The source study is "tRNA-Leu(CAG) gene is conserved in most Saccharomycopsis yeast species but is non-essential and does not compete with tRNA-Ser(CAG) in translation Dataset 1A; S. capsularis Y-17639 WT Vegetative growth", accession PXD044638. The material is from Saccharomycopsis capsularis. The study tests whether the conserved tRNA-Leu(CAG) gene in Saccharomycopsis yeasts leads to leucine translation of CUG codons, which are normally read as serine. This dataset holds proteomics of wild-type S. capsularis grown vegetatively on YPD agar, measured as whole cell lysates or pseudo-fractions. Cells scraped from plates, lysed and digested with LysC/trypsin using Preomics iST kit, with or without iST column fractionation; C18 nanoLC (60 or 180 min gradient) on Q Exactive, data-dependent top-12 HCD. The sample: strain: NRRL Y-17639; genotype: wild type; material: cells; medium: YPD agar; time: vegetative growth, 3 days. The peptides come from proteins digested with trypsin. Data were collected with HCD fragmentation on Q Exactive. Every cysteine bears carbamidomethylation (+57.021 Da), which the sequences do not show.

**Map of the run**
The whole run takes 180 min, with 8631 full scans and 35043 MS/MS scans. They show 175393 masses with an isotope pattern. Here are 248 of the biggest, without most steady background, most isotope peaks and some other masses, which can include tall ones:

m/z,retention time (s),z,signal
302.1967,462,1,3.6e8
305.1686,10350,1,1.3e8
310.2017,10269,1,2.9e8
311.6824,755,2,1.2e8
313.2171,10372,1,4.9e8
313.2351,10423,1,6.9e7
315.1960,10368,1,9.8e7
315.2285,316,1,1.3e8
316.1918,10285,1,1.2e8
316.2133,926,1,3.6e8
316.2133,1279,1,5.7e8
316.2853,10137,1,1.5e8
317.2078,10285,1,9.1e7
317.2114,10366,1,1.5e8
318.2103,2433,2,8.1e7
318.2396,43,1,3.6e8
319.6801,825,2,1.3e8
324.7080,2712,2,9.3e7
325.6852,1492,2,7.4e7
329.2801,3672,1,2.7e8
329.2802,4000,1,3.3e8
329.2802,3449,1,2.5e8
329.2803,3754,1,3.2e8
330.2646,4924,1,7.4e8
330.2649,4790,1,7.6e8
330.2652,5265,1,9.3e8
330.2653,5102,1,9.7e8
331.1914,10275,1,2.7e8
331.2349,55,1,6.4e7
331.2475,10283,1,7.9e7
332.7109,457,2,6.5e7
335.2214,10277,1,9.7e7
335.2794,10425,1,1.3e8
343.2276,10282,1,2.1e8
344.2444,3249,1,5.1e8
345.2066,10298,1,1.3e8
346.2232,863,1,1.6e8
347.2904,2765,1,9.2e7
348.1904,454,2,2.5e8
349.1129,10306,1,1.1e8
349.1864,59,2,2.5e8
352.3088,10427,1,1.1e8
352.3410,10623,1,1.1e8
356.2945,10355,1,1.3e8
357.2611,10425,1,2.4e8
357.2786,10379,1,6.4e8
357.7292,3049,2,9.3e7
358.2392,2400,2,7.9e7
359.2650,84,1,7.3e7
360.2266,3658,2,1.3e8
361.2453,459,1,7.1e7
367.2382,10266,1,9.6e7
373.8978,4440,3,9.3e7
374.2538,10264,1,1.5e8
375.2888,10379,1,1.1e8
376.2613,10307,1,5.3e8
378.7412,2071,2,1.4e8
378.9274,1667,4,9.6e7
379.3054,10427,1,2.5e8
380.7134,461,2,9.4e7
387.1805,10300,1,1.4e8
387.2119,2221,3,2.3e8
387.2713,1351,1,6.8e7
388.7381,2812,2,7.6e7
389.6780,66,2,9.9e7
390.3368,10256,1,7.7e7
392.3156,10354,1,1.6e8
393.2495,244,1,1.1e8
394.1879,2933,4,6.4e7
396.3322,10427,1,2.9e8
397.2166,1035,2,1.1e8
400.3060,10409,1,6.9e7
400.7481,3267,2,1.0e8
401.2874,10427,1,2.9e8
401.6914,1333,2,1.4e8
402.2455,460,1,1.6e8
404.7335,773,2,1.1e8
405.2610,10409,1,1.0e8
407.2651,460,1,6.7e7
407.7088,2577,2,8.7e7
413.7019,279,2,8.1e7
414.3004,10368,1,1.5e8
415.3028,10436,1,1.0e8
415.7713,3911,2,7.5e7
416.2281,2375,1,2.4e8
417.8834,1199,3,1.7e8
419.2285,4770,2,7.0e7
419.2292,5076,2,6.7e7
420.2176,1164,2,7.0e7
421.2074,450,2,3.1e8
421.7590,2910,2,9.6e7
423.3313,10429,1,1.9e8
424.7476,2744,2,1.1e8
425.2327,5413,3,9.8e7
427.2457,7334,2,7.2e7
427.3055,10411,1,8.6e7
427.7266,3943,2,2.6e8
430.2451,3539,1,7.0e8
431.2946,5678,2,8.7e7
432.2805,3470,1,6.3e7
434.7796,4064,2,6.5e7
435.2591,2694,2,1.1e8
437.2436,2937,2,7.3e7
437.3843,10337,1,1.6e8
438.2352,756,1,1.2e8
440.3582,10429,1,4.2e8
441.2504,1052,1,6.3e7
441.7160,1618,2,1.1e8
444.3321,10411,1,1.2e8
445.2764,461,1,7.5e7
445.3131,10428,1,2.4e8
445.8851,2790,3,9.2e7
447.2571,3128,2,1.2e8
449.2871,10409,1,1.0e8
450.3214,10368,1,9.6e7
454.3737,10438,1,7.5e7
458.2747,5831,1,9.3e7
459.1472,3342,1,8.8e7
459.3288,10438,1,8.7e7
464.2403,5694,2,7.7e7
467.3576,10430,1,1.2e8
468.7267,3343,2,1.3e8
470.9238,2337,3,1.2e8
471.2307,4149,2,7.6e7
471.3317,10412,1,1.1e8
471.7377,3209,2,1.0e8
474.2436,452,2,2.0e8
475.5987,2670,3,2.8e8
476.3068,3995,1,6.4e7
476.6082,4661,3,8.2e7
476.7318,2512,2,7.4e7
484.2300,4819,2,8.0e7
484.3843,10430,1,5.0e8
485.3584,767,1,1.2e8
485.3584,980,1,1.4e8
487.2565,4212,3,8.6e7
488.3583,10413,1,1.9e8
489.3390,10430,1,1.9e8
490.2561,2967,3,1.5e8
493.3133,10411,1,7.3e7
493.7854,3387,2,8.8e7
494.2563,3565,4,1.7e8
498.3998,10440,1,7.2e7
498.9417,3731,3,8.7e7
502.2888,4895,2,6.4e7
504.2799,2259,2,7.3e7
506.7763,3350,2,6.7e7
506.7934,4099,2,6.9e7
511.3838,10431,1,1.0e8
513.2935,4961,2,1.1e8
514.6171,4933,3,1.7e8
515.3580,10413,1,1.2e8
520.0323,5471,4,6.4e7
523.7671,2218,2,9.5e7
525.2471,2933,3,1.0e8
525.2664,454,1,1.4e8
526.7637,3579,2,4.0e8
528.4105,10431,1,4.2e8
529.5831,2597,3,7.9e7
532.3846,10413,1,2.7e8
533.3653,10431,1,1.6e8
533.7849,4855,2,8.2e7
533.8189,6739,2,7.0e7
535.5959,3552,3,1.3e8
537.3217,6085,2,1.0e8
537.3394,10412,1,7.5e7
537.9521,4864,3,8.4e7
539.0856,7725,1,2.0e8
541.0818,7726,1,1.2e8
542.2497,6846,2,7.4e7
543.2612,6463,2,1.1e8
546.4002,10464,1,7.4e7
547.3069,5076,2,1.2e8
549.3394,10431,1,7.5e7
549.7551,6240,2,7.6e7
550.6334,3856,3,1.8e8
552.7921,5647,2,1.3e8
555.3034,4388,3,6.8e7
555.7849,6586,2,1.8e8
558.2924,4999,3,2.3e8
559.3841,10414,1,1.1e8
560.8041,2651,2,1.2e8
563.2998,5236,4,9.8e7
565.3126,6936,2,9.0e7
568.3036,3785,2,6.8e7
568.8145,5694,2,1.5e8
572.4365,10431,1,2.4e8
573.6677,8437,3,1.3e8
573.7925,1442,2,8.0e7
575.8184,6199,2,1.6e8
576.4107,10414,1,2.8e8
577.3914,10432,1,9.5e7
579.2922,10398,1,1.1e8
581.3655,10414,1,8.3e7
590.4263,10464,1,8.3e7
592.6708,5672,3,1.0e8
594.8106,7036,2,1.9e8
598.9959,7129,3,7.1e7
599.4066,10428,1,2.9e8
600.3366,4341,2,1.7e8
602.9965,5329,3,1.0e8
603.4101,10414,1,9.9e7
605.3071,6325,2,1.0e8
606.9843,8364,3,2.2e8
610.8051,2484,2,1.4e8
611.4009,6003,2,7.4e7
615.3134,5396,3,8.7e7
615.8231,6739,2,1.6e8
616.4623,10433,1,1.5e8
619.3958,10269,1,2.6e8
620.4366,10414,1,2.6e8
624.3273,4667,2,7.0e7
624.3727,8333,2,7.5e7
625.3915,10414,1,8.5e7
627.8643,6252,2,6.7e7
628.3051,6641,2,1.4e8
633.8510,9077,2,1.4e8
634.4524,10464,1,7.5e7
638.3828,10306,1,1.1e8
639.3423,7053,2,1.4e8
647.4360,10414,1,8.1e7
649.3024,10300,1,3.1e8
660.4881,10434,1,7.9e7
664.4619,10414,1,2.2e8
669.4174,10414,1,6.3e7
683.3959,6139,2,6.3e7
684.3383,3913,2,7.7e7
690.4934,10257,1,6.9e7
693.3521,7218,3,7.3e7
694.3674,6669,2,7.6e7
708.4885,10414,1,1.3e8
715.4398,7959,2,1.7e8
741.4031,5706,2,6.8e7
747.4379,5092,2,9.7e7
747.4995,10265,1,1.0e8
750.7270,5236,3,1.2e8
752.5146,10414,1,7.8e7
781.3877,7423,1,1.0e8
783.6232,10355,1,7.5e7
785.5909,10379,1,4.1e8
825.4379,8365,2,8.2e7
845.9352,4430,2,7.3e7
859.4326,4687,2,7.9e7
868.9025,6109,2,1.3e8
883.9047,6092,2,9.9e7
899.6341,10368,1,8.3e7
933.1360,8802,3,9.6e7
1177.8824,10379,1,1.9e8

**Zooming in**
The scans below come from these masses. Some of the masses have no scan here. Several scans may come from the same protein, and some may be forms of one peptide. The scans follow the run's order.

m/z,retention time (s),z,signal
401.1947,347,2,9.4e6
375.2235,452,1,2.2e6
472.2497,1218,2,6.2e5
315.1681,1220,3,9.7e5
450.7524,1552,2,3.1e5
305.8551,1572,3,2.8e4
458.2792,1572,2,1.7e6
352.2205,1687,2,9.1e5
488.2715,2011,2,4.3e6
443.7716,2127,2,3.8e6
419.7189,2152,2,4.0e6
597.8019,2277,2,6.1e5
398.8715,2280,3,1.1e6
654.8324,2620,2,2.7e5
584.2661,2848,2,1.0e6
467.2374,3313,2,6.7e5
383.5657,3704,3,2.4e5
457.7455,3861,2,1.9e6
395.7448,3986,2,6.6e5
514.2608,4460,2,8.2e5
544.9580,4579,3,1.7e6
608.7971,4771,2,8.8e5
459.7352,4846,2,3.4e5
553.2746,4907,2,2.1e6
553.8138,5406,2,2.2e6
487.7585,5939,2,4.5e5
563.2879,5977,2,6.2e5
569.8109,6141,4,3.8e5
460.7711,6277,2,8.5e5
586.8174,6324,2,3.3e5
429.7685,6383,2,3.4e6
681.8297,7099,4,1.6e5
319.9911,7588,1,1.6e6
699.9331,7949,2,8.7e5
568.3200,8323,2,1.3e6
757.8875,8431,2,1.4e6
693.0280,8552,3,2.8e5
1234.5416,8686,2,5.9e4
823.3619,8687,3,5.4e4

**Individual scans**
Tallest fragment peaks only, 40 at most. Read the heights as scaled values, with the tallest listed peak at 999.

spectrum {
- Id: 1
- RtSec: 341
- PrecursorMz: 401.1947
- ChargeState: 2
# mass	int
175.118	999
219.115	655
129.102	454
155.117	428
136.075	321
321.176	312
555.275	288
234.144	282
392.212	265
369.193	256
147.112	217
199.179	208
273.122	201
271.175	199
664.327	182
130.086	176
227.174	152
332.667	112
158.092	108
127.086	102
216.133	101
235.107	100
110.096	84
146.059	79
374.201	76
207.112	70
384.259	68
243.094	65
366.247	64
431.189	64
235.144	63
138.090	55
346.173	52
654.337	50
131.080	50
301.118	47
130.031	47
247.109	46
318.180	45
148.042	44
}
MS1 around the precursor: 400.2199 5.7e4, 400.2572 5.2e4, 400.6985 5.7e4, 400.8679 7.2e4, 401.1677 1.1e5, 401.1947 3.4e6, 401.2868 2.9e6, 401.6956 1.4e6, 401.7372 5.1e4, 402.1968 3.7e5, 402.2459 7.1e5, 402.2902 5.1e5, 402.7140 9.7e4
Ions assigned:
y1-18	129.102
y1-17	130.086
imm. Y	136.075
y1	147.112
y2-18	216.133
a2	219.115
y2	234.144
b2	247.109
y3	321.176
b3-64	346.173
parent-64^2+	369.193
y4-18	374.201
y4	392.212
y5	555.275
y6	654.337
Rank 1: M(ox)VYASSK [firm]

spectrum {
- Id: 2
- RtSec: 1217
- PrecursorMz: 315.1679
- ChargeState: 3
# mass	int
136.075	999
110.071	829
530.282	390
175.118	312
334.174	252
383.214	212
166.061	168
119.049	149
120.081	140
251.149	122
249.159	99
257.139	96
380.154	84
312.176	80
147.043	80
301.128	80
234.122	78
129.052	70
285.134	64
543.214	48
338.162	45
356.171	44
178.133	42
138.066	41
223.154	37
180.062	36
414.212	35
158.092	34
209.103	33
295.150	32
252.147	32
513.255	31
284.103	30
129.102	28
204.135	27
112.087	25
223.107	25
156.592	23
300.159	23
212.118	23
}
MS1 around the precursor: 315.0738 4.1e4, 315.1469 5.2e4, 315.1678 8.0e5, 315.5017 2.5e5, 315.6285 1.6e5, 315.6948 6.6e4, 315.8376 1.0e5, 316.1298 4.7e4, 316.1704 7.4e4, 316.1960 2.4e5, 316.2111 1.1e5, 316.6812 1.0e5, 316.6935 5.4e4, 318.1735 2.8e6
Ions assigned:
imm. H	110.071
imm. R-17	112.087
imm. F	120.081
imm. Y	136.075
y2^2+	156.592
y1-17	158.092
y1	175.118
internal AH	209.103
internal IH-28	223.154
a2	249.159
internal IH	251.149
internal HF-28	257.139
internal HF	285.134
y2-17	295.150
y2	312.176
y5^2+	334.174
internal HFA	356.171
y3	383.214
b3	414.212
y4-17	513.255
y4	530.282
Rank 1: YIHFAHR [firm]

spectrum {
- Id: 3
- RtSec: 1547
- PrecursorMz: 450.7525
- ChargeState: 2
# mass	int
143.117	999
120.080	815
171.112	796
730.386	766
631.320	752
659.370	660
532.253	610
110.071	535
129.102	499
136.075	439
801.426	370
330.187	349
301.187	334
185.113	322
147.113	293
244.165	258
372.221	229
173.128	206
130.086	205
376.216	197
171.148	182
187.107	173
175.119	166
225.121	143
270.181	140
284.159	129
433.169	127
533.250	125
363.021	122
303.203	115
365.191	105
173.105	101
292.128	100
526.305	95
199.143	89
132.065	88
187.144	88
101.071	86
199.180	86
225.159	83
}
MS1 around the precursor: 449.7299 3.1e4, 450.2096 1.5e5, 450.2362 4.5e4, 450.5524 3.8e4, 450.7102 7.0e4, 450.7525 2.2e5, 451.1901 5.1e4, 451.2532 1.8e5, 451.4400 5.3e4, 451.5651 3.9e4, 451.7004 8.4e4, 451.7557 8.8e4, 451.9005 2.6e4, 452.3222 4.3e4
Ions assigned:
y1-18	129.102
y1-17	130.086
a2	143.117
y1	147.113
b2	171.112
internal VV-28	171.148
internal VV	199.143
y2	244.165
b3	270.181
y3-17	284.159
y3	301.187
y4	372.221
y5	532.253
y6	631.320
y7	730.386
y8	801.426
Rank 1: VAVVCAGPK [firm]

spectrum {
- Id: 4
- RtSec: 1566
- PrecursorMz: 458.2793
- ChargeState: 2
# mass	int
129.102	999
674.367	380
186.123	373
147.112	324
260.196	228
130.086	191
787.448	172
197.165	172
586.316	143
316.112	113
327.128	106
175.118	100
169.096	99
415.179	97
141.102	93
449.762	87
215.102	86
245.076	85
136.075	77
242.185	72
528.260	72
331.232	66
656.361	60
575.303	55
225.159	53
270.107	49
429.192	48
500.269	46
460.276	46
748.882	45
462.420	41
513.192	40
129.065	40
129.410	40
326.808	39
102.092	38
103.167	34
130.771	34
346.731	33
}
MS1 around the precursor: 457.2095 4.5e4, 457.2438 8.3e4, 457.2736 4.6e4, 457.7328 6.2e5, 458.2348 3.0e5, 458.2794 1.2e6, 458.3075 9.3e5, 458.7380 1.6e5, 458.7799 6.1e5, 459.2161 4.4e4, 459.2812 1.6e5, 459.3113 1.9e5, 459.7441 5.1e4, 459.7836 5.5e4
Ions assigned:
y1-18	129.102
y1-17	130.086
y1	147.112
b2-17	225.159
b2	242.185
y2	260.196
internal DEA	316.112
y3	331.232
internal VDEA	415.179
parent-17^2+	449.762
y4	460.276
y5	575.303
b6	656.361
y6	674.367
y7	787.448
Rank 1: KIVDEALK [firm]

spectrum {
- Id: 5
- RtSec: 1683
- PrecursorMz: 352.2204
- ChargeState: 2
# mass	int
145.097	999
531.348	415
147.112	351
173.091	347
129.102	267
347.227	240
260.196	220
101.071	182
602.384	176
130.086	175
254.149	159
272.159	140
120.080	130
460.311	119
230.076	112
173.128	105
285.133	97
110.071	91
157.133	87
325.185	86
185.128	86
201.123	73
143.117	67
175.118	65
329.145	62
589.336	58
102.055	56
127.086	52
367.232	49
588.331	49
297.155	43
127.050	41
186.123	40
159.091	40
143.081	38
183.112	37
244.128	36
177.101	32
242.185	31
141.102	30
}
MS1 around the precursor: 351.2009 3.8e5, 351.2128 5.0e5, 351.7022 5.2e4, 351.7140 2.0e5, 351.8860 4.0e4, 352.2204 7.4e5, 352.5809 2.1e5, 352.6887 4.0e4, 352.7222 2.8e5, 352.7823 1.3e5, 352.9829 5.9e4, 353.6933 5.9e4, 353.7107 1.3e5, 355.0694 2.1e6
Ions assigned:
y1-18	129.102
y1-17	130.086
internal AA	143.081
a2	145.097
y1	147.112
internal AL-28	157.133
b2	173.091
internal IS-28	173.128
internal IS-18	183.112
internal AL	185.128
internal IS	201.123
b3	244.128
y3	347.227
y4	460.311
y5	531.348
y6	602.384
Rank 1: TAALISK [fair]; or TAALSIK [speculative]

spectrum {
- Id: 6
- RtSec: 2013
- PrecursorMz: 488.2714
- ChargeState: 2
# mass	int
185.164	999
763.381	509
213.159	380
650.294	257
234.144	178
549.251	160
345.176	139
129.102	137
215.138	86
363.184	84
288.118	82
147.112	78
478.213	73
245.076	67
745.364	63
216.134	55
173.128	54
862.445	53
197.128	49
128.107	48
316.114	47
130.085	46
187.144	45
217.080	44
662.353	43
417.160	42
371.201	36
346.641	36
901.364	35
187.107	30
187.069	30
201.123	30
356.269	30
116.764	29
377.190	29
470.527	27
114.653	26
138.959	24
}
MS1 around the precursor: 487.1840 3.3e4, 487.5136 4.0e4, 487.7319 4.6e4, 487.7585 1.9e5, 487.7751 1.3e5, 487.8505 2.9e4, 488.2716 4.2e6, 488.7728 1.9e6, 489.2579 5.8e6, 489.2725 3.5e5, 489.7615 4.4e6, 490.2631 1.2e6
Ions assigned:
y1-18	129.102
y1-17	130.085
y1	147.112
a2	185.164
internal AD	187.069
internal IT-28	187.144
internal IT-18	197.128
b2	213.159
internal IT	215.138
y2-18	216.134
internal ES	217.080
y2	234.144
internal DE	245.076
internal TAD	288.118
internal ADE	316.114
y3-18	345.176
y3	363.184
internal TADE	417.160
y4	478.213
y5	549.251
y6	650.294
y7-18	745.364
y7	763.381
y8	862.445
Rank 1: IVITADESK [firm]

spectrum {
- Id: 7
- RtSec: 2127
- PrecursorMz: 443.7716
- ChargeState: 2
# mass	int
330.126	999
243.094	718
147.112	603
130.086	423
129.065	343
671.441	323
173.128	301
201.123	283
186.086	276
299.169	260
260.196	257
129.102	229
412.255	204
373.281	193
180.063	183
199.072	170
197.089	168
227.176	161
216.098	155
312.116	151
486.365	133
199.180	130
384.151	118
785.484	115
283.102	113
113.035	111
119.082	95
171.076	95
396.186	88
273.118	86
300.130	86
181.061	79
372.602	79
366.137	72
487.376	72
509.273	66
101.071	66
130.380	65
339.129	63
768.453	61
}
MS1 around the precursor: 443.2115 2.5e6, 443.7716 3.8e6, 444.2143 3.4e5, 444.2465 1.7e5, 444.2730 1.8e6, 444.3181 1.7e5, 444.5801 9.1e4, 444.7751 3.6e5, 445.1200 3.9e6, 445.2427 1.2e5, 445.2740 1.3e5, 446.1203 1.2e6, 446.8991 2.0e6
Ions assigned:
imm. Q	101.071
y1-18	129.102
y1-17	130.086
y1	147.112
b2-17	199.072
b2	216.098
y2	260.196
b3	273.118
internal GQI	299.169
internal NGQ	300.130
y3	373.281
b4-17	384.151
internal GQIL	412.255
y4	486.365
y6	671.441
y7-17	768.453
y7	785.484
Rank 1: TNGQILIK [firm]

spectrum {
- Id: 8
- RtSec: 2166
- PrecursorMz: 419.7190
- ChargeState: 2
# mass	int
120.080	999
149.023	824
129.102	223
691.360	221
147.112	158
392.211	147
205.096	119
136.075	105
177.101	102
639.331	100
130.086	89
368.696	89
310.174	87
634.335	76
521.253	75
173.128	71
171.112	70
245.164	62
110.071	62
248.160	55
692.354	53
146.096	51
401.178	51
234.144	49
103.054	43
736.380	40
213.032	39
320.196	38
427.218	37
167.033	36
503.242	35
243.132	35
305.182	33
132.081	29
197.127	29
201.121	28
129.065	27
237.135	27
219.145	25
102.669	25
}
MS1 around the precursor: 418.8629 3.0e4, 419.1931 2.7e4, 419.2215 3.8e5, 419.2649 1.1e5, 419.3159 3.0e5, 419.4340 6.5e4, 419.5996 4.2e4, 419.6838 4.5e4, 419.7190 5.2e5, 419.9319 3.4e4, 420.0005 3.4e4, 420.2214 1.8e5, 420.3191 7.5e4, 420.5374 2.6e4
Ions assigned:
imm. F	120.080
y1-18	129.102
y1-17	130.086
y1	147.112
internal GL	171.112
a2	177.101
b2	205.096
internal LE	243.132
y2	248.160
y3	305.182
y4	392.211
y5-18	503.242
y5	521.253
y6	634.335
y7	691.360
Rank 1: FGLESGTK [firm]

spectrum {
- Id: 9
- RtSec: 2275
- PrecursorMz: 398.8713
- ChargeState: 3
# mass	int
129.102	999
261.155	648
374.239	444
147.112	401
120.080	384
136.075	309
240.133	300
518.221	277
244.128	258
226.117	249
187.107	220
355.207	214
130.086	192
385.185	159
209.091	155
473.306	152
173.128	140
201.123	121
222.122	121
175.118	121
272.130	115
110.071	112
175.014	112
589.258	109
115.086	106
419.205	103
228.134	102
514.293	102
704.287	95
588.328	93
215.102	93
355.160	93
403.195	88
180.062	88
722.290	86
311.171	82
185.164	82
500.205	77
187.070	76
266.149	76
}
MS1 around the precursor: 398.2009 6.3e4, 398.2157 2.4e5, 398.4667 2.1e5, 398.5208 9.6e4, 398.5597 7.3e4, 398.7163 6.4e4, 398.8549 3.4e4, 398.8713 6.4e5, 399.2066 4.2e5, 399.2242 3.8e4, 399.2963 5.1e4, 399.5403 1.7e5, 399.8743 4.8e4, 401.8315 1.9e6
Ions assigned:
y1-18	129.102
y1-17	130.086
imm. Y	136.075
y1	147.112
internal DA	187.070
internal DV-28	187.107
internal DV	215.102
internal LN	228.134
b2-18	240.133
y2-17	244.128
y2	261.155
y3	374.239
b3-18	403.195
y4	473.306
b4-18	518.221
y5	588.328
b5-18	589.258
b6-18	704.287
b6	722.290
Rank 1: EKYDADVLNK [firm]

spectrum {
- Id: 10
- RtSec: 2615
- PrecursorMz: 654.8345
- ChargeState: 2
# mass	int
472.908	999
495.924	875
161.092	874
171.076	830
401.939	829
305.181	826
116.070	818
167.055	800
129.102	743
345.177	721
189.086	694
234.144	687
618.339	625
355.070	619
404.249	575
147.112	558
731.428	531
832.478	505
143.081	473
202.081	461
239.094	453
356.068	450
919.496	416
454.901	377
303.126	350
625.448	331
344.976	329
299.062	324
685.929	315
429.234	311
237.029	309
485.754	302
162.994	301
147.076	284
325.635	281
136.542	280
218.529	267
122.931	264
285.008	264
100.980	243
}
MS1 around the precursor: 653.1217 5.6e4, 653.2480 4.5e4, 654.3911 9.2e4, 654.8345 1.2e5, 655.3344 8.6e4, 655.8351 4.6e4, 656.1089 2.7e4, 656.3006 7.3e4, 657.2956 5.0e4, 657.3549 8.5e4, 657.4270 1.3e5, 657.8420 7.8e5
Ions assigned:
y1-18	129.102
y1	147.112
a2	161.092
b2-18	171.076
b2	189.086
y2	234.144
b3	303.126
y3	305.181
y4	404.249
internal TLDV	429.234
y6	618.339
y7	731.428
y8	832.478
y9	919.496
Rank 1: STNSSTLDVVASK [firm]

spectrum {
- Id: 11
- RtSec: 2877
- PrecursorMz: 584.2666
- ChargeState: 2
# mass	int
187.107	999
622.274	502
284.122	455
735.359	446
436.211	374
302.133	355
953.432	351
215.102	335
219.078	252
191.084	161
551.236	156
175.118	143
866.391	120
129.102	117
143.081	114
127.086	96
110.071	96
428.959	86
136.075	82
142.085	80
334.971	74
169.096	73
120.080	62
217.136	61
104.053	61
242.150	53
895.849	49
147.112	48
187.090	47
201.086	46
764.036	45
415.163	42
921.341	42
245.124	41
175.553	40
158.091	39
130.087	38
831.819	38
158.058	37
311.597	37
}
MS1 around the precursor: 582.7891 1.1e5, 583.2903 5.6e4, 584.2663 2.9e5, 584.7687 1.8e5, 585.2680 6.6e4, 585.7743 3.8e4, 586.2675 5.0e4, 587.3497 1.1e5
Ions assigned:
imm. M	104.053
y1-17	158.091
y1	175.118
a2	187.107
internal SM-28	191.084
b2	215.102
internal SM	219.078
y2-17	245.124
b3-18	284.122
b3	302.133
b4-18	415.163
y4	436.211
y5	551.236
y6	622.274
y7	735.359
y8	866.391
y9	953.432
Rank 1: DVSMIADSSSR [firm]

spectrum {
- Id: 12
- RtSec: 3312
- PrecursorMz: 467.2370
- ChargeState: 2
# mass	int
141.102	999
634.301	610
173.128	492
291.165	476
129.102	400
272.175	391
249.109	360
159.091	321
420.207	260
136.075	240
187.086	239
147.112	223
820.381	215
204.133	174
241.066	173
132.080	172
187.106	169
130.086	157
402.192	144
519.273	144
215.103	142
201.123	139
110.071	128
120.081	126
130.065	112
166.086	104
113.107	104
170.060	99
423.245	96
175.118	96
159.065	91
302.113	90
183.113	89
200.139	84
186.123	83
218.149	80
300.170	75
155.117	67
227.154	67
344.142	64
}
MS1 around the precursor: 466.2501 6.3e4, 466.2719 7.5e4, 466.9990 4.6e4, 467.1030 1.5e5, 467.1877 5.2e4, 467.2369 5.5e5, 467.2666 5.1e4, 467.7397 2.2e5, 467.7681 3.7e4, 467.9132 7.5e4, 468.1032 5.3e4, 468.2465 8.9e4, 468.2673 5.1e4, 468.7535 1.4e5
Ions assigned:
y1-18	129.102
y1-17	130.086
y1	147.112
imm. W	159.091
y2-18	186.123
y2-17	187.106
y2	204.133
internal DV	215.103
a2	272.175
y3	291.165
b2	300.170
internal WD	302.113
internal DVE	344.142
y4-18	402.192
y4	420.207
y5	519.273
y6	634.301
y7	820.381
Rank 1: LWDVESGK [firm]

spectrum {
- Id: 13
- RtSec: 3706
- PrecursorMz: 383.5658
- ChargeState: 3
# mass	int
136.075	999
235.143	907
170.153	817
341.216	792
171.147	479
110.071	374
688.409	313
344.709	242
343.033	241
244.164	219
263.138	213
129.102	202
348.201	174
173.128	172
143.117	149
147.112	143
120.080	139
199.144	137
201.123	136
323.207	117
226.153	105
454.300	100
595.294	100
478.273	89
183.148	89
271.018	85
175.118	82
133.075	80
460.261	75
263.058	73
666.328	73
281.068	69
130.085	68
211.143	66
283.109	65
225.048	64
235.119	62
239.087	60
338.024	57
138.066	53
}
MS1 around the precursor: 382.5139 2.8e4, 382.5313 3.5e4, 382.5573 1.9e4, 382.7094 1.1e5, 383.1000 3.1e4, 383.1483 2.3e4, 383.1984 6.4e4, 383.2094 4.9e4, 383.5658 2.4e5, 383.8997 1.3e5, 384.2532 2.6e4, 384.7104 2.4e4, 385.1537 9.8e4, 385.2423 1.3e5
Ions assigned:
imm. H	110.071
y1-18	129.102
y1-17	130.085
imm. Y	136.075
y1	147.112
a2	171.147
internal PL-28	183.148
b2	199.144
internal PL	211.143
y2-18	226.153
internal HP	235.119
internal VY-28	235.143
y2	244.164
internal VY	263.138
y3-18	323.207
y3	341.216
y6^2+	344.709
internal PLH	348.201
y4-18	460.261
y4	478.273
y6	688.409
Rank 1: VVYVPLHPPK [firm]

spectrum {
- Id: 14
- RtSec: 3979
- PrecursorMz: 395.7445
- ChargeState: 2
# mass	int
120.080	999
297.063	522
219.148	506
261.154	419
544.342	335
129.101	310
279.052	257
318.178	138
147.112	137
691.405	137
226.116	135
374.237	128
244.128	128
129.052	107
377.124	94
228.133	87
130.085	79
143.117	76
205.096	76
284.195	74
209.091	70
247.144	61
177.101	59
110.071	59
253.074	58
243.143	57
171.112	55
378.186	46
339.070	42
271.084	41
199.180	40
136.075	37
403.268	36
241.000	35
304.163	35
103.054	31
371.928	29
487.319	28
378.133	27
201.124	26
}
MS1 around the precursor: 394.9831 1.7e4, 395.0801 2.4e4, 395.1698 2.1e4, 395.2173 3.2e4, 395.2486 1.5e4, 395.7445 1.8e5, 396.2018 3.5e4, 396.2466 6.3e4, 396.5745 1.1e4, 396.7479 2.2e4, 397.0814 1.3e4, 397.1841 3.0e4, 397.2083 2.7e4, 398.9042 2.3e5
Ions assigned:
imm. F	120.080
y1-18	129.101
y1-17	130.085
internal GI-28	143.117
y1	147.112
internal GI	171.112
internal FG-28	177.101
internal FG	205.096
a2	219.148
internal LN	228.133
y2-18	243.143
y2-17	244.128
b2	247.144
y2	261.154
internal GIL	284.195
b3	304.163
internal FGI	318.178
y3	374.237
y4	487.319
y5	544.342
y6	691.405
Rank 1: VFGILNK [firm]

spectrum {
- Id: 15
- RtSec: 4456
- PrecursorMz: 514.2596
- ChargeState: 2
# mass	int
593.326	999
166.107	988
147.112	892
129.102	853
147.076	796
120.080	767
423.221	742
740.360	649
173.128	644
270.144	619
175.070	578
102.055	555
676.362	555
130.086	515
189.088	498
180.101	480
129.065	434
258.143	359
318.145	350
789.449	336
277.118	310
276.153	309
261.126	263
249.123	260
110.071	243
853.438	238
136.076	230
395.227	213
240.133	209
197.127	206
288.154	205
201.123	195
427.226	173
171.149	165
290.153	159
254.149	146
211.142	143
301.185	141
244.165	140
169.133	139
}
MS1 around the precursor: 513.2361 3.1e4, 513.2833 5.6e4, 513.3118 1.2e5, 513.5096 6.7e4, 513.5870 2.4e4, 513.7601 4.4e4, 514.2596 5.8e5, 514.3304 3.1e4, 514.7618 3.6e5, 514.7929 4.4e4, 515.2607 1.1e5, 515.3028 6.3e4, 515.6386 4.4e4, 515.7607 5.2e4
Ions assigned:
imm. E	102.055
imm. F	120.080
y1-18	129.102
y1-17	130.086
a2	147.076
y1	147.112
internal SL-28	173.128
b2	175.070
internal SL	201.123
internal FE-28	249.123
y2-18	258.143
internal LM(ox)	261.126
b3-18	270.144
y2	276.153
internal FE	277.118
b3	288.154
internal LM(ox)G	318.145
y7-64^2+	395.227
y3	423.221
y7^2+	427.226
y5	593.326
y6-64	676.362
y6	740.360
y7-64	789.449
y7	853.438
Rank 1: SSLM(ox)GIFEK [firm]

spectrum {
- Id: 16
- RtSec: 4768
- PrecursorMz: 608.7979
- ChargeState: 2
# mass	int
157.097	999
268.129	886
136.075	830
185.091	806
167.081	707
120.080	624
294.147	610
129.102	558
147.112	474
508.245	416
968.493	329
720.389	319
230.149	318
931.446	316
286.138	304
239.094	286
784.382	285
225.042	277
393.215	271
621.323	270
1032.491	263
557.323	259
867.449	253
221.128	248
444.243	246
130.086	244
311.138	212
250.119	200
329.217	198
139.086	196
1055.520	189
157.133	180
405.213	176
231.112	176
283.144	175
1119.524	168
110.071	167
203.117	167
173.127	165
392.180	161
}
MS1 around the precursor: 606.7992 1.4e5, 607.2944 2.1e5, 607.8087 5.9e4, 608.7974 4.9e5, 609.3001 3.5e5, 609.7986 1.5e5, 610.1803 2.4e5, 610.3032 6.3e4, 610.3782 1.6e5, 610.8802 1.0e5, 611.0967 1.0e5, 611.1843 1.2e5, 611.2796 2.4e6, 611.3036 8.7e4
Ions assigned:
imm. F	120.080
y1-18	129.102
y1-17	130.086
imm. Y	136.075
y1	147.112
a2	157.097
b2-18	167.081
b2	185.091
y2-64	230.149
b3-18	268.129
internal FY-28	283.144
b3	286.138
y2	294.147
internal FY	311.138
y3-64	329.217
internal YLD	392.180
y3	393.215
y4-64	444.243
y4	508.245
y5-64	557.323
y5	621.323
y6-64	720.389
y6	784.382
y7	931.446
y8	1032.491
y9	1119.524
Rank 1: PSTFYLDVM(ox)K [firm]

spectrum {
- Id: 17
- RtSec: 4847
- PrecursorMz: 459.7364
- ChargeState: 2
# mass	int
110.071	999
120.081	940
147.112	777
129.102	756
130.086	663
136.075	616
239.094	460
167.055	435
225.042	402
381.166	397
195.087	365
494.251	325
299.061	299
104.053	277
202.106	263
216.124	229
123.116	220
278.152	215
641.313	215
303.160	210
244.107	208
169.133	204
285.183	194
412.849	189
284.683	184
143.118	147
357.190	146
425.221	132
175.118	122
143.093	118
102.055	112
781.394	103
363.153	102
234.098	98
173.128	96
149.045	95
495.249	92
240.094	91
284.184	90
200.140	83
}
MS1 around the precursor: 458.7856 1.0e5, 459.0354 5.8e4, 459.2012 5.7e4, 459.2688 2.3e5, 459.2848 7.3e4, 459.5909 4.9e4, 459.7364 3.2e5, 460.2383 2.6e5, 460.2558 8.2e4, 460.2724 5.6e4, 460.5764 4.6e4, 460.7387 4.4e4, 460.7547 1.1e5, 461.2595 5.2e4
Ions assigned:
imm. M	104.053
imm. H	110.071
imm. F	120.081
y1-18	129.102
y1-17	130.086
y1	147.112
b2	195.087
internal GW	244.107
y2	278.152
internal GWL	357.190
b3-18	363.153
b3	381.166
y3	425.221
b4	494.251
b5	641.313
Rank 1: HGWLFMK [firm]

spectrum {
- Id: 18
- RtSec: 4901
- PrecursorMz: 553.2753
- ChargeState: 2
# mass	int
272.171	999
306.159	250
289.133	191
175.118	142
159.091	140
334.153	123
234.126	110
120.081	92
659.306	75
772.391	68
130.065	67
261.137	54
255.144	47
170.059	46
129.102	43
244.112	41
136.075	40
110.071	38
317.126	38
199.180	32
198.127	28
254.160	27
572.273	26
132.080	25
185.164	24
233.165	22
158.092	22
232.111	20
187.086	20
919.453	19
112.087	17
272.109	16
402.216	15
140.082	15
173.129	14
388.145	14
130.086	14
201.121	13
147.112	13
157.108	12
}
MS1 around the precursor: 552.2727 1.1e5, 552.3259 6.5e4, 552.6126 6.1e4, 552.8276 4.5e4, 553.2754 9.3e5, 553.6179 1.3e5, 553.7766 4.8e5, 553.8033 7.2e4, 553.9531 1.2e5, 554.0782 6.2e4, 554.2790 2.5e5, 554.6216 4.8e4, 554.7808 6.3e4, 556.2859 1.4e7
Ions assigned:
imm. R-17	112.087
imm. F	120.081
y1-18	157.108
y1-17	158.092
imm. W	159.091
internal IS-28	173.129
y1	175.118
internal IS	201.121
y2-18	254.160
y2-17	255.144
y2	272.171
a2	306.159
b2	334.153
y6	572.273
y7	659.306
y8	772.391
y9	919.453
Rank 1: WFISGAGDPR [firm]

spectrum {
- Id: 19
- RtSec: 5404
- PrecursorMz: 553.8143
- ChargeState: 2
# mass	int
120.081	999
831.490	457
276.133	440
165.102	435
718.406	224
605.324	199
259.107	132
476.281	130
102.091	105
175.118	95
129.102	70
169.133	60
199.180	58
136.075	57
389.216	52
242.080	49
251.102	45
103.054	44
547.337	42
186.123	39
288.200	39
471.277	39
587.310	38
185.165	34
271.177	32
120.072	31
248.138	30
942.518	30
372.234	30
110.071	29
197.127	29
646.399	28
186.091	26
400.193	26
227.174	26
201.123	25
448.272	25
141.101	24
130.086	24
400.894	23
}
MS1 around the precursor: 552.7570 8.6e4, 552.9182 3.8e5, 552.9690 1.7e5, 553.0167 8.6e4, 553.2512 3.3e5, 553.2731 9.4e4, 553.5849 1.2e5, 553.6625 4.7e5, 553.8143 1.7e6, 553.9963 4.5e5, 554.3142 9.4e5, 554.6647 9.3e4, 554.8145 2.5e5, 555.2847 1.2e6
Ions assigned:
imm. F	120.081
y1	175.118
internal LI-28	199.180
internal LI	227.174
a2	248.138
b2-17	259.107
y2-17	271.177
b2	276.133
y2	288.200
b3	389.216
y8-18^2+	471.277
y4	476.281
y5-18	587.310
y5	605.324
y6	718.406
y7	831.490
y8-17	942.518
Rank 1: FQLIESTLR [firm]

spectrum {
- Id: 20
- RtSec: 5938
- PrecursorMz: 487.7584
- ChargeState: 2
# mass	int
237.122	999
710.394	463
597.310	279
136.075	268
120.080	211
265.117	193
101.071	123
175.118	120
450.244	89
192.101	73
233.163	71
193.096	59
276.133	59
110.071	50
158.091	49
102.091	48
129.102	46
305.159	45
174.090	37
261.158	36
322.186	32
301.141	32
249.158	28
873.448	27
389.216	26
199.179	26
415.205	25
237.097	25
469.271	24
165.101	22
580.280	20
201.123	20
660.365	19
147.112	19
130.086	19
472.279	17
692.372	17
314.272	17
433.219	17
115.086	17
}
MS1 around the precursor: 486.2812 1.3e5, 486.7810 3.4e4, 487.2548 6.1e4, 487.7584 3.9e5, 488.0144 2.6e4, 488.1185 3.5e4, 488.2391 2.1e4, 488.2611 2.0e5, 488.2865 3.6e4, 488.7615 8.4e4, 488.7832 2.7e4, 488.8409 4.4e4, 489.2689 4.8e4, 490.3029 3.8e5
Ions assigned:
imm. Q	101.071
imm. F	120.080
imm. Y	136.075
y1-17	158.091
y1	175.118
internal LF-28	233.163
a2	237.122
internal LF	261.158
b2	265.117
internal FQ	276.133
y2-17	305.159
y2	322.186
internal LFQ	389.216
y3-17	433.219
y3	450.244
y4-17	580.280
y4	597.310
y5	710.394
Rank 1: TYLFQFR [firm]

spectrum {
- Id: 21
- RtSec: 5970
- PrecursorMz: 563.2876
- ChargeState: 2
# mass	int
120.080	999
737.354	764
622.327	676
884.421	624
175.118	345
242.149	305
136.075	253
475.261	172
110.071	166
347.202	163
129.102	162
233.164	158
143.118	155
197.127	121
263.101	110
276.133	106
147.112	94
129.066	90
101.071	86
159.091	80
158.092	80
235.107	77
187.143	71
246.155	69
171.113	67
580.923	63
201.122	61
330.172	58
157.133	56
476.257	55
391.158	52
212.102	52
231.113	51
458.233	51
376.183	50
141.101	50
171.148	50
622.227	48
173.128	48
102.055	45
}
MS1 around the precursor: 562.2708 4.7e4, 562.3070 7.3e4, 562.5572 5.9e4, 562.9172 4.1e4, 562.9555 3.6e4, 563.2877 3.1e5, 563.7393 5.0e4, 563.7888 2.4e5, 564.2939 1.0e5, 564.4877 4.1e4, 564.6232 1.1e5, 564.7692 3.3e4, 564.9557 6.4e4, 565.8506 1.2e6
Ions assigned: no assignments
Rank 1: no peptide assigned

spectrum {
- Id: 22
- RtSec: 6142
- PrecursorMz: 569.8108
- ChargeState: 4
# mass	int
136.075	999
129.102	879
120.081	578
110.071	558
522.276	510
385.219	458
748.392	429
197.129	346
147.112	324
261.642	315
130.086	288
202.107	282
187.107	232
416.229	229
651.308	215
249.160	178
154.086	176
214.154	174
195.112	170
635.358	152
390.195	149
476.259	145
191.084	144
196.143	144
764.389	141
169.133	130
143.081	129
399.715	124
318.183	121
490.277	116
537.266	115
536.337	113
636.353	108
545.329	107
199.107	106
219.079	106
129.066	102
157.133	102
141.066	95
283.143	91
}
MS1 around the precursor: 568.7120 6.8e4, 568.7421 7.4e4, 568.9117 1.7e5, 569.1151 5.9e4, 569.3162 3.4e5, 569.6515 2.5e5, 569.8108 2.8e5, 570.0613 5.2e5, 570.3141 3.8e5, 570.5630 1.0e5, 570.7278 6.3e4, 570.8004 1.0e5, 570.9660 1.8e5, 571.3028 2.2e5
Ions assigned:
imm. H	110.071
imm. F	120.081
y1-18	129.102
y1-17	130.086
imm. Y	136.075
y1	147.112
b4^2+	261.642
b3	385.219
y3	390.195
b4	522.276
y4	537.266
b10^2+	635.358
y5	651.308
y6	764.389
Rank 1: RIDHVYFKPIQ(deam)LINFNEK selected as M+1 [tentative]; or RIDHVYFKPIQLINFNEK selected as M+2 [speculative]

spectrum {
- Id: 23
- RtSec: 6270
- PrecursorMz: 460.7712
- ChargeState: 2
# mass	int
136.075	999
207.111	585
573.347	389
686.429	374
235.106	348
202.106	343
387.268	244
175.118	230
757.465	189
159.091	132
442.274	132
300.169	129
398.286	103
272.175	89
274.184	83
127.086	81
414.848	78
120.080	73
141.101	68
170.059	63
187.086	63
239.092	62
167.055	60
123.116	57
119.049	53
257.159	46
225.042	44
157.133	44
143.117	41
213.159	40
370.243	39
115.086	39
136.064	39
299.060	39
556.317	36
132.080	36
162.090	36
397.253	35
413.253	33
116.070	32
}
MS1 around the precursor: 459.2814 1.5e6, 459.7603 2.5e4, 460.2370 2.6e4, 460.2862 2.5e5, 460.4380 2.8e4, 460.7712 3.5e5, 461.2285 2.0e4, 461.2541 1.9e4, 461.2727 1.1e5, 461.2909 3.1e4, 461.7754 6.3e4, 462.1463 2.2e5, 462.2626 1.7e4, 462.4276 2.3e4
Ions assigned:
imm. Y	136.075
imm. W	159.091
y1	175.118
a2	207.111
internal LV	213.159
b2	235.106
y2-17	257.159
internal LW-28	272.175
y2	274.184
internal LW	300.169
y3-17	370.243
y3	387.268
internal LWL	413.253
y4-17	556.317
y4	573.347
y5	686.429
y6	757.465
Rank 1: YALWLVR [firm]

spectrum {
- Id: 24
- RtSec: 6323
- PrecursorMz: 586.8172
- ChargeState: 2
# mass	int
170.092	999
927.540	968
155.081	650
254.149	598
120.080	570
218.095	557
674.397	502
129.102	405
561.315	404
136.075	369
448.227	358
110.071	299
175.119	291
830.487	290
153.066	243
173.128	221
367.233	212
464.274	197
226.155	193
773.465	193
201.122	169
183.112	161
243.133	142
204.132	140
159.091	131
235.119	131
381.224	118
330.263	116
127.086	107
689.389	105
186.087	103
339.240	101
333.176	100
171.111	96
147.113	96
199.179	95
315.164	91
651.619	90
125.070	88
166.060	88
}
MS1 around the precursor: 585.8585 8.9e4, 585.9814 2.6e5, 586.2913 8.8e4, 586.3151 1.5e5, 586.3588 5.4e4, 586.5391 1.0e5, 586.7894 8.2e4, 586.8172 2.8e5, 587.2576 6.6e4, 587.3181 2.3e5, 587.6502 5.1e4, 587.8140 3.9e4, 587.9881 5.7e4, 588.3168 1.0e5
Ions assigned:
y1	175.119
a2	218.095
internal PGV	254.149
internal PGVL	367.233
y4	448.227
y9^2+	464.274
y5	561.315
y6	674.397
y7	773.465
y8	830.487
y9	927.540
Rank 1: NMPGVLIAMAR [firm]

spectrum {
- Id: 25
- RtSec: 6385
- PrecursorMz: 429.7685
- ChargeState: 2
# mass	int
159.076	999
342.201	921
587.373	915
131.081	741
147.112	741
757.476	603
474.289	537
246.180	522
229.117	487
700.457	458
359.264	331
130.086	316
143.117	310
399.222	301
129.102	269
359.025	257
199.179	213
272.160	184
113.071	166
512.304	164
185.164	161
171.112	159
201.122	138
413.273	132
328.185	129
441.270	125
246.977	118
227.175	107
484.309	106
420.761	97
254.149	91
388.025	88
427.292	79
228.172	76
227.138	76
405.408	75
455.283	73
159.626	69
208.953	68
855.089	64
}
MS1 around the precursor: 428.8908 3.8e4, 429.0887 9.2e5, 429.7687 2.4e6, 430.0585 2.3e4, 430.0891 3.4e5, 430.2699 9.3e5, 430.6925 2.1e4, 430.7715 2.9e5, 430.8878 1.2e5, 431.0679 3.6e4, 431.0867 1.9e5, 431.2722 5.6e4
Ions assigned:
y1-18	129.102
y1-17	130.086
a2	131.081
internal GL-28	143.117
y1	147.112
b2	159.076
internal GL	171.112
internal LL-28	199.179
internal LD-28	201.122
internal LL	227.175
internal LD	229.117
y2	246.180
b3-18	254.149
b3	272.160
internal DLV	328.185
internal LLD	342.201
y3	359.264
internal GLLD	399.222
parent-18^2+	420.761
internal LDLV	441.270
internal LLDL	455.283
y4	474.289
y5	587.373
y6	700.457
y7	757.476
Rank 1: TGLLDLVK [firm]

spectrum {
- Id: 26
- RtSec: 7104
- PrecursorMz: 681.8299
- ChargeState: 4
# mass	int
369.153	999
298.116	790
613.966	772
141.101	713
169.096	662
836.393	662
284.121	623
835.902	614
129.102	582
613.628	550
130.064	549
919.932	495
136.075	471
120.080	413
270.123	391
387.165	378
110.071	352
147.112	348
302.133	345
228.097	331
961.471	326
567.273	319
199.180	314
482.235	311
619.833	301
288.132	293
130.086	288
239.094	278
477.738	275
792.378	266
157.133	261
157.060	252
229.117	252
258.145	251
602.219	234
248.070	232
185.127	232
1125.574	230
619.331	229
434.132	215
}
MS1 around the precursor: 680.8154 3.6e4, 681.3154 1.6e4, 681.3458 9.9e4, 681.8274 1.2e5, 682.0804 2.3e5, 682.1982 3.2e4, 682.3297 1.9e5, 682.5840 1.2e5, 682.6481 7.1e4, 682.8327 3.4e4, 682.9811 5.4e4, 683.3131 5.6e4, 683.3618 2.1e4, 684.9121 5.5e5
Ions assigned:
imm. H	110.071
y1-18	129.102
y2-17^2+	130.064
y1-17	130.086
imm. Y	136.075
internal PA-28	141.101
y1	147.112
internal AL-28	157.133
internal PA	169.096
internal AL	185.127
internal ID	229.117
internal SC	248.070
y2-18	258.145
a2	288.132
b2-18	298.116
b3-18	369.153
b3	387.165
internal SCAD	434.132
y7^2+	477.738
b4-18	482.235
y4	567.273
internal PASCAD	602.219
y16^3+	613.628
y16^3+ M+1	613.966
y10^2+	619.331
y10^2+ M+1	619.833
y13^2+	792.378
y14^2+	835.902
y16^2+	919.932
y17-18^2+	961.471
Rank 1: EWALIDGTPASCADIGIHHLYQEK [good]

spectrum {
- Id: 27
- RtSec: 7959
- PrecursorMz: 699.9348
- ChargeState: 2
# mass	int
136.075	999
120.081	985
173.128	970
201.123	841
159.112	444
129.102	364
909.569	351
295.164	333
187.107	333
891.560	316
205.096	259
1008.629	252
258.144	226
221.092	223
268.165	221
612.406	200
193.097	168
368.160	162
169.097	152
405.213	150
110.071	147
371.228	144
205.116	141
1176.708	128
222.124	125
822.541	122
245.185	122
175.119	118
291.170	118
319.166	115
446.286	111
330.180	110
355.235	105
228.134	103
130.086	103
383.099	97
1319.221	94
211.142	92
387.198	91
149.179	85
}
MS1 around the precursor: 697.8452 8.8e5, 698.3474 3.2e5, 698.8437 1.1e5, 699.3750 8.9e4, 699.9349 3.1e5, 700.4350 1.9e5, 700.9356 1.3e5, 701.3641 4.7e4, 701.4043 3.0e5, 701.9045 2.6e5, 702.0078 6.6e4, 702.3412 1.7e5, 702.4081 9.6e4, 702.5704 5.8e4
Ions assigned:
a2	173.128
y2-18	187.107
b2	201.123
y2	205.116
internal LP	211.142
b3	258.144
b7^2+	355.235
b4	371.228
b9-18^2+	446.286
b6	612.406
b8	822.541
b9-18	891.560
b9	909.569
b10	1008.629
Rank 1: SLGLKLPISVVSVS [firm]

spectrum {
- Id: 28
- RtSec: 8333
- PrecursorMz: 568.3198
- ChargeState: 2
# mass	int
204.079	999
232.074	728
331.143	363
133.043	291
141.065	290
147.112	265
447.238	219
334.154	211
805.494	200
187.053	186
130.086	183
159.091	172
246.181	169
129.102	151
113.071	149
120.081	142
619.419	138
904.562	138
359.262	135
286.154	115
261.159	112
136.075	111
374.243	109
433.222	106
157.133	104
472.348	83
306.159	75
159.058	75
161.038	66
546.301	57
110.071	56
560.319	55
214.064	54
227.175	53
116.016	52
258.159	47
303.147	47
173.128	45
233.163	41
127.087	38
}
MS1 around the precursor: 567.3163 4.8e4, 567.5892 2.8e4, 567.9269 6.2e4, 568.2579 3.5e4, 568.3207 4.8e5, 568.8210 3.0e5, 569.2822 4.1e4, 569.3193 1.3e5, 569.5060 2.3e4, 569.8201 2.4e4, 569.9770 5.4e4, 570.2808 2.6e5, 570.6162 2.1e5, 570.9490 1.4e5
Ions assigned:
imm. F	120.081
y1-18	129.102
y1-17	130.086
a1	133.043
y1	147.112
imm. W	159.091
a2	204.079
b2-18	214.064
internal LL	227.175
b2	232.074
internal FL-28	233.163
y2	246.181
internal VW-28	258.159
internal FL	261.159
internal VW	286.154
a3	303.147
internal WF-28	306.159
b3	331.143
internal WF	334.154
y3	359.262
internal FLL	374.243
internal VWF	433.222
internal WFL	447.238
y4	472.348
internal WFLL	560.319
y5	619.419
y6	805.494
y7	904.562
Rank 1: CAVWFLLVK [firm]

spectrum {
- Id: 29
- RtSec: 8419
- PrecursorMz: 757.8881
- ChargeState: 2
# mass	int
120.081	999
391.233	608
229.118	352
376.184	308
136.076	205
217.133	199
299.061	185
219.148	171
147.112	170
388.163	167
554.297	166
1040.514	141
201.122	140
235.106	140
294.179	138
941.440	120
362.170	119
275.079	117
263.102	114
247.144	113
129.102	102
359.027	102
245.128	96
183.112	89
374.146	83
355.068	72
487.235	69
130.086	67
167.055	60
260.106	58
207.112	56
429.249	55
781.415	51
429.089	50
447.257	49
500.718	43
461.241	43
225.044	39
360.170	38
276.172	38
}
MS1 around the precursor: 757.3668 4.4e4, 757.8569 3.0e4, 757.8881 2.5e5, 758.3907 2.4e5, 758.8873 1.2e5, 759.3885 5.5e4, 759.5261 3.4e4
Ions assigned:
imm. F	120.081
y1-18	129.102
y1-17	130.086
imm. Y	136.076
y1	147.112
a2	201.122
internal PF-28	217.133
internal FV-28	219.148
b2	229.118
internal DF-28	235.106
internal PF	245.128
internal FV	247.144
internal VC	260.106
internal DF	263.102
internal CN	275.079
y2	294.179
internal DFV	362.170
internal VCN	374.146
b3	376.184
internal CNL	388.163
y3	391.233
y4	554.297
y6	781.415
y7	941.440
y8	1040.514
Rank 1: IDFVVCNLYPFK [firm]

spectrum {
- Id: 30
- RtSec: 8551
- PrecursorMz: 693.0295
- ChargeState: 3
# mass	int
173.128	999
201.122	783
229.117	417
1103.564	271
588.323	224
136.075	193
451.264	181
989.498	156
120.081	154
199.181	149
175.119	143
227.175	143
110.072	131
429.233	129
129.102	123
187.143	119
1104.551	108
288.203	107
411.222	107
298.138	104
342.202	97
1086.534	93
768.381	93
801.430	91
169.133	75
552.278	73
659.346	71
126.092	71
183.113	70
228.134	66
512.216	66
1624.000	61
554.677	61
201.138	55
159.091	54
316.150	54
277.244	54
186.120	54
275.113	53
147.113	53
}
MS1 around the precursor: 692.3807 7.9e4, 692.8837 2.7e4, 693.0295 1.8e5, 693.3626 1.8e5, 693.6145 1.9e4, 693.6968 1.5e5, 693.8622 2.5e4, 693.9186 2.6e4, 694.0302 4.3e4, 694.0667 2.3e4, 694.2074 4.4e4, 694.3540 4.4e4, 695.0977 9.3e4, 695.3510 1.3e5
Ions assigned:
imm. H	110.072
imm. Y	136.075
a2	173.128
y1	175.119
b2-18	183.113
internal LI-28	199.181
b2	201.122
internal LI	227.175
internal IN	228.134
internal ID	229.117
y2	288.203
internal LID	342.202
b4-18	411.222
b4	429.233
y3	451.264
y9^2+	552.278
y4	588.323
y11^2+	659.346
y13^2+	768.381
y6	801.430
y8	989.498
y9-17	1086.534
y9	1103.564
Rank 1: SLIDLM(ox)ATINSTNVHYIR [firm]

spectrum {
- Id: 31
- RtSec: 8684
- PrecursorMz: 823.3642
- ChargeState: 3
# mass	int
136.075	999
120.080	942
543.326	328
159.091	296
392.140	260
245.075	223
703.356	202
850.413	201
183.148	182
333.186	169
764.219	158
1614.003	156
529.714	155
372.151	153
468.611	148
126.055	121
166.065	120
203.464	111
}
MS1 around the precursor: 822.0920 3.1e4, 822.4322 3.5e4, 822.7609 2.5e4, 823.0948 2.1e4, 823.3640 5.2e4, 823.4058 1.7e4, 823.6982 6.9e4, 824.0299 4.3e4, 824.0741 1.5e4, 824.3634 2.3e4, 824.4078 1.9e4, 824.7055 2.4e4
Ions assigned:
imm. F	120.080
imm. Y	136.075
imm. W	159.091
b2	245.075
y2	333.186
b3	392.140
y4	543.326
y5	703.356
y6	850.413
Rank 1: EDFLQQNGYSSYDAFCPIWK [good]

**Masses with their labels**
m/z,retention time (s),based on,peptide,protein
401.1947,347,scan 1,M(ox)VYASSK,Cofilin (A0AAV5QTG9)
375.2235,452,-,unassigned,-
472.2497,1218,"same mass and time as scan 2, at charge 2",YIHFAHR,homocitrate synthase (A0AAV5QDG0)
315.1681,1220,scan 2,YIHFAHR,homocitrate synthase (A0AAV5QDG0)
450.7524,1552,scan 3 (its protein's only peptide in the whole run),VAVVCAGPK,Carbohydrate kinase PfkB domain-containing protein (A0AAV5QNF9) (rests on one peptide)
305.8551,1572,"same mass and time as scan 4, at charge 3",KIVDEALK,Acetyl-coenzyme A synthetase (A0AAV5QWG8)
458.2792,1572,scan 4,KIVDEALK,Acetyl-coenzyme A synthetase (A0AAV5QWG8)
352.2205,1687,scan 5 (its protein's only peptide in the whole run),TAALISK (uncertain),"Trans-hexaprenyltranstransferase (A0AAV5QQS8), if the peptide is right (rests on one peptide)"
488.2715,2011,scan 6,IVITADESK,Acetyl-coenzyme A synthetase (A0AAV5QWG8)
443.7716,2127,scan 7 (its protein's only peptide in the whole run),TNGQILIK,NADP-dependent oxidoreductase domain-containing protein (A0AAV5QQJ5) (rests on one peptide)
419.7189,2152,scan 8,FGLESGTK,Rab GDP dissociation inhibitor (A0AAV5QQ44)
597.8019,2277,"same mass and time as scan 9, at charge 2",EKYDADVLNK,Ribosomal 60S subunit protein L11B (A0AAV5QGG4)
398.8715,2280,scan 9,EKYDADVLNK,Ribosomal 60S subunit protein L11B (A0AAV5QGG4)
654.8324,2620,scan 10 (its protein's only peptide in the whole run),STNSSTLDVVASK,Dos2 protein (A0AAV5QHD0) (rests on one peptide)
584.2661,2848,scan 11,DVSMIADSSSR,V-type proton ATPase catalytic subunit A (A0AAV5QGJ1)
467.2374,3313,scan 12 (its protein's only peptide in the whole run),LWDVESGK,Glucose-induced degradation complex subunit (A0AAV5QMG0) (rests on one peptide)
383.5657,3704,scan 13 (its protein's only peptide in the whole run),VVYVPLHPPK,Kynurenine--oxoglutarate transaminase (A0AAV5QKE3) (rests on one peptide)
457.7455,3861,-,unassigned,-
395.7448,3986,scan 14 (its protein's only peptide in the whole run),VFGILNK,Apd1 protein (A0AAV5QS87) (rests on one peptide)
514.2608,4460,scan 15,SSLM(ox)GIFEK,Rab GDP dissociation inhibitor (A0AAV5QQ44)
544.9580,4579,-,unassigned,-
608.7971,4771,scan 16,PSTFYLDVM(ox)K,Delta-aminolevulinic acid dehydratase (A0AAV5QJ70)
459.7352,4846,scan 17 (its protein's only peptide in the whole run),HGWLFMK,Sip3 protein (A0AAV5QFJ5) (rests on one peptide)
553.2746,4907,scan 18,WFISGAGDPR,Acyl-CoA dehydrogenase (A0AAV5QMK2)
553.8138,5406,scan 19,FQLIESTLR,homocitrate synthase (A0AAV5QDG0)
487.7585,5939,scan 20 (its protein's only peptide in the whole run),TYLFQFR,NIP1 (rests on one peptide)
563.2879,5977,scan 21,unassigned,-
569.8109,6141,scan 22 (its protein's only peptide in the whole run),RIDHVYFKPIQ(deam)LINFNEK selected as M+1 (uncertain),NIP1 (rests on one peptide)
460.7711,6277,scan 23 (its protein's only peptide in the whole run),YALWLVR,Alternative oxidase (A0AAV5QLL4) (rests on one peptide)
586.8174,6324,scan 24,NMPGVLIAMAR,dihydroxy-acid dehydratase (A0AAV5QSD2)
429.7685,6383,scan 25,TGLLDLVK,Bifunctional phosphoribosylaminoimidazolecarboxamide formyltransferase/IMP cyclohydrolase (A0AAV5QJJ6)
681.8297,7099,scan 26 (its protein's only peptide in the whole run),EWALIDGTPASCADIGIHHLYQEK,Survival protein SurE-like phosphatase/nucleotidase domain-containing protein (A0AAV5QN06) (rests on one peptide)
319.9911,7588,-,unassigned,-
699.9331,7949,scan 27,SLGLKLPISVVSVS,Ribosomal 40S subunit protein S17B (A0AAV5QN69)
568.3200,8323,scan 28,CAVWFLLVK,Acyl-CoA dehydrogenase (A0AAV5QMK2)
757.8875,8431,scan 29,IDFVVCNLYPFK,Bifunctional phosphoribosylaminoimidazolecarboxamide formyltransferase/IMP cyclohydrolase (A0AAV5QJJ6)
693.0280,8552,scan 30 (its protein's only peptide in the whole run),SLIDLM(ox)ATINSTNVHYIR,Myosin 2 (A0AAV5QMN5) (rests on one peptide)
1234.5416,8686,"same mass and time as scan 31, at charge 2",EDFLQQNGYSSYDAFCPIWK,V-type proton ATPase catalytic subunit A (A0AAV5QGJ1)
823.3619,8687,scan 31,EDFLQQNGYSSYDAFCPIWK,V-type proton ATPase catalytic subunit A (A0AAV5QGJ1)

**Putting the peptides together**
- Scans 2 and 19: 2 peptides of homocitrate synthase (DASC09_000470, A0AAV5QDG0, Saccharomycopsis crataegensis). These scans cover residues 40-48 and 350-356 of its 441 residues.
- Scans 4 and 6: 2 peptides of Acetyl-coenzyme A synthetase (DASC09_062050, A0AAV5QWG8, Saccharomycopsis crataegensis). These scans cover residues 194-202 and 212-219 of its 667 residues.
- Scans 8 and 15: 2 peptides of Rab GDP dissociation inhibitor (DASC09_040620, A0AAV5QQ44, Saccharomycopsis crataegensis). These scans cover residues 127-135 and 173-180 of its 445 residues.
- Scans 11 and 31: 2 peptides of V-type proton ATPase catalytic subunit A (DASC09_012880, A0AAV5QGJ1, Saccharomycopsis crataegensis). These scans cover residues 350-360 and 524-543 of its 617 residues.
- Scans 18 and 28: 2 peptides of Acyl-CoA dehydrogenase (DASC09_033330, A0AAV5QMK2, Saccharomycopsis crataegensis). These scans cover residues 193-211 of its 467 residues.
- Scans 20 and 22: 2 peptides of Eukaryotic translation initiation factor 3 subunit C (NIP1, A0AAV5QDJ2, Saccharomycopsis crataegensis). These scans cover residues 428-445 and 712-718 of its 859 residues.
- Scans 25 and 29: 2 peptides of Bifunctional phosphoribosylaminoimidazolecarboxamide formyltransferase/IMP cyclohydrolase (DASC09_018750, A0AAV5QJJ6, Saccharomycopsis crataegensis). These scans cover residues 15-22 and 96-107 of its 589 residues.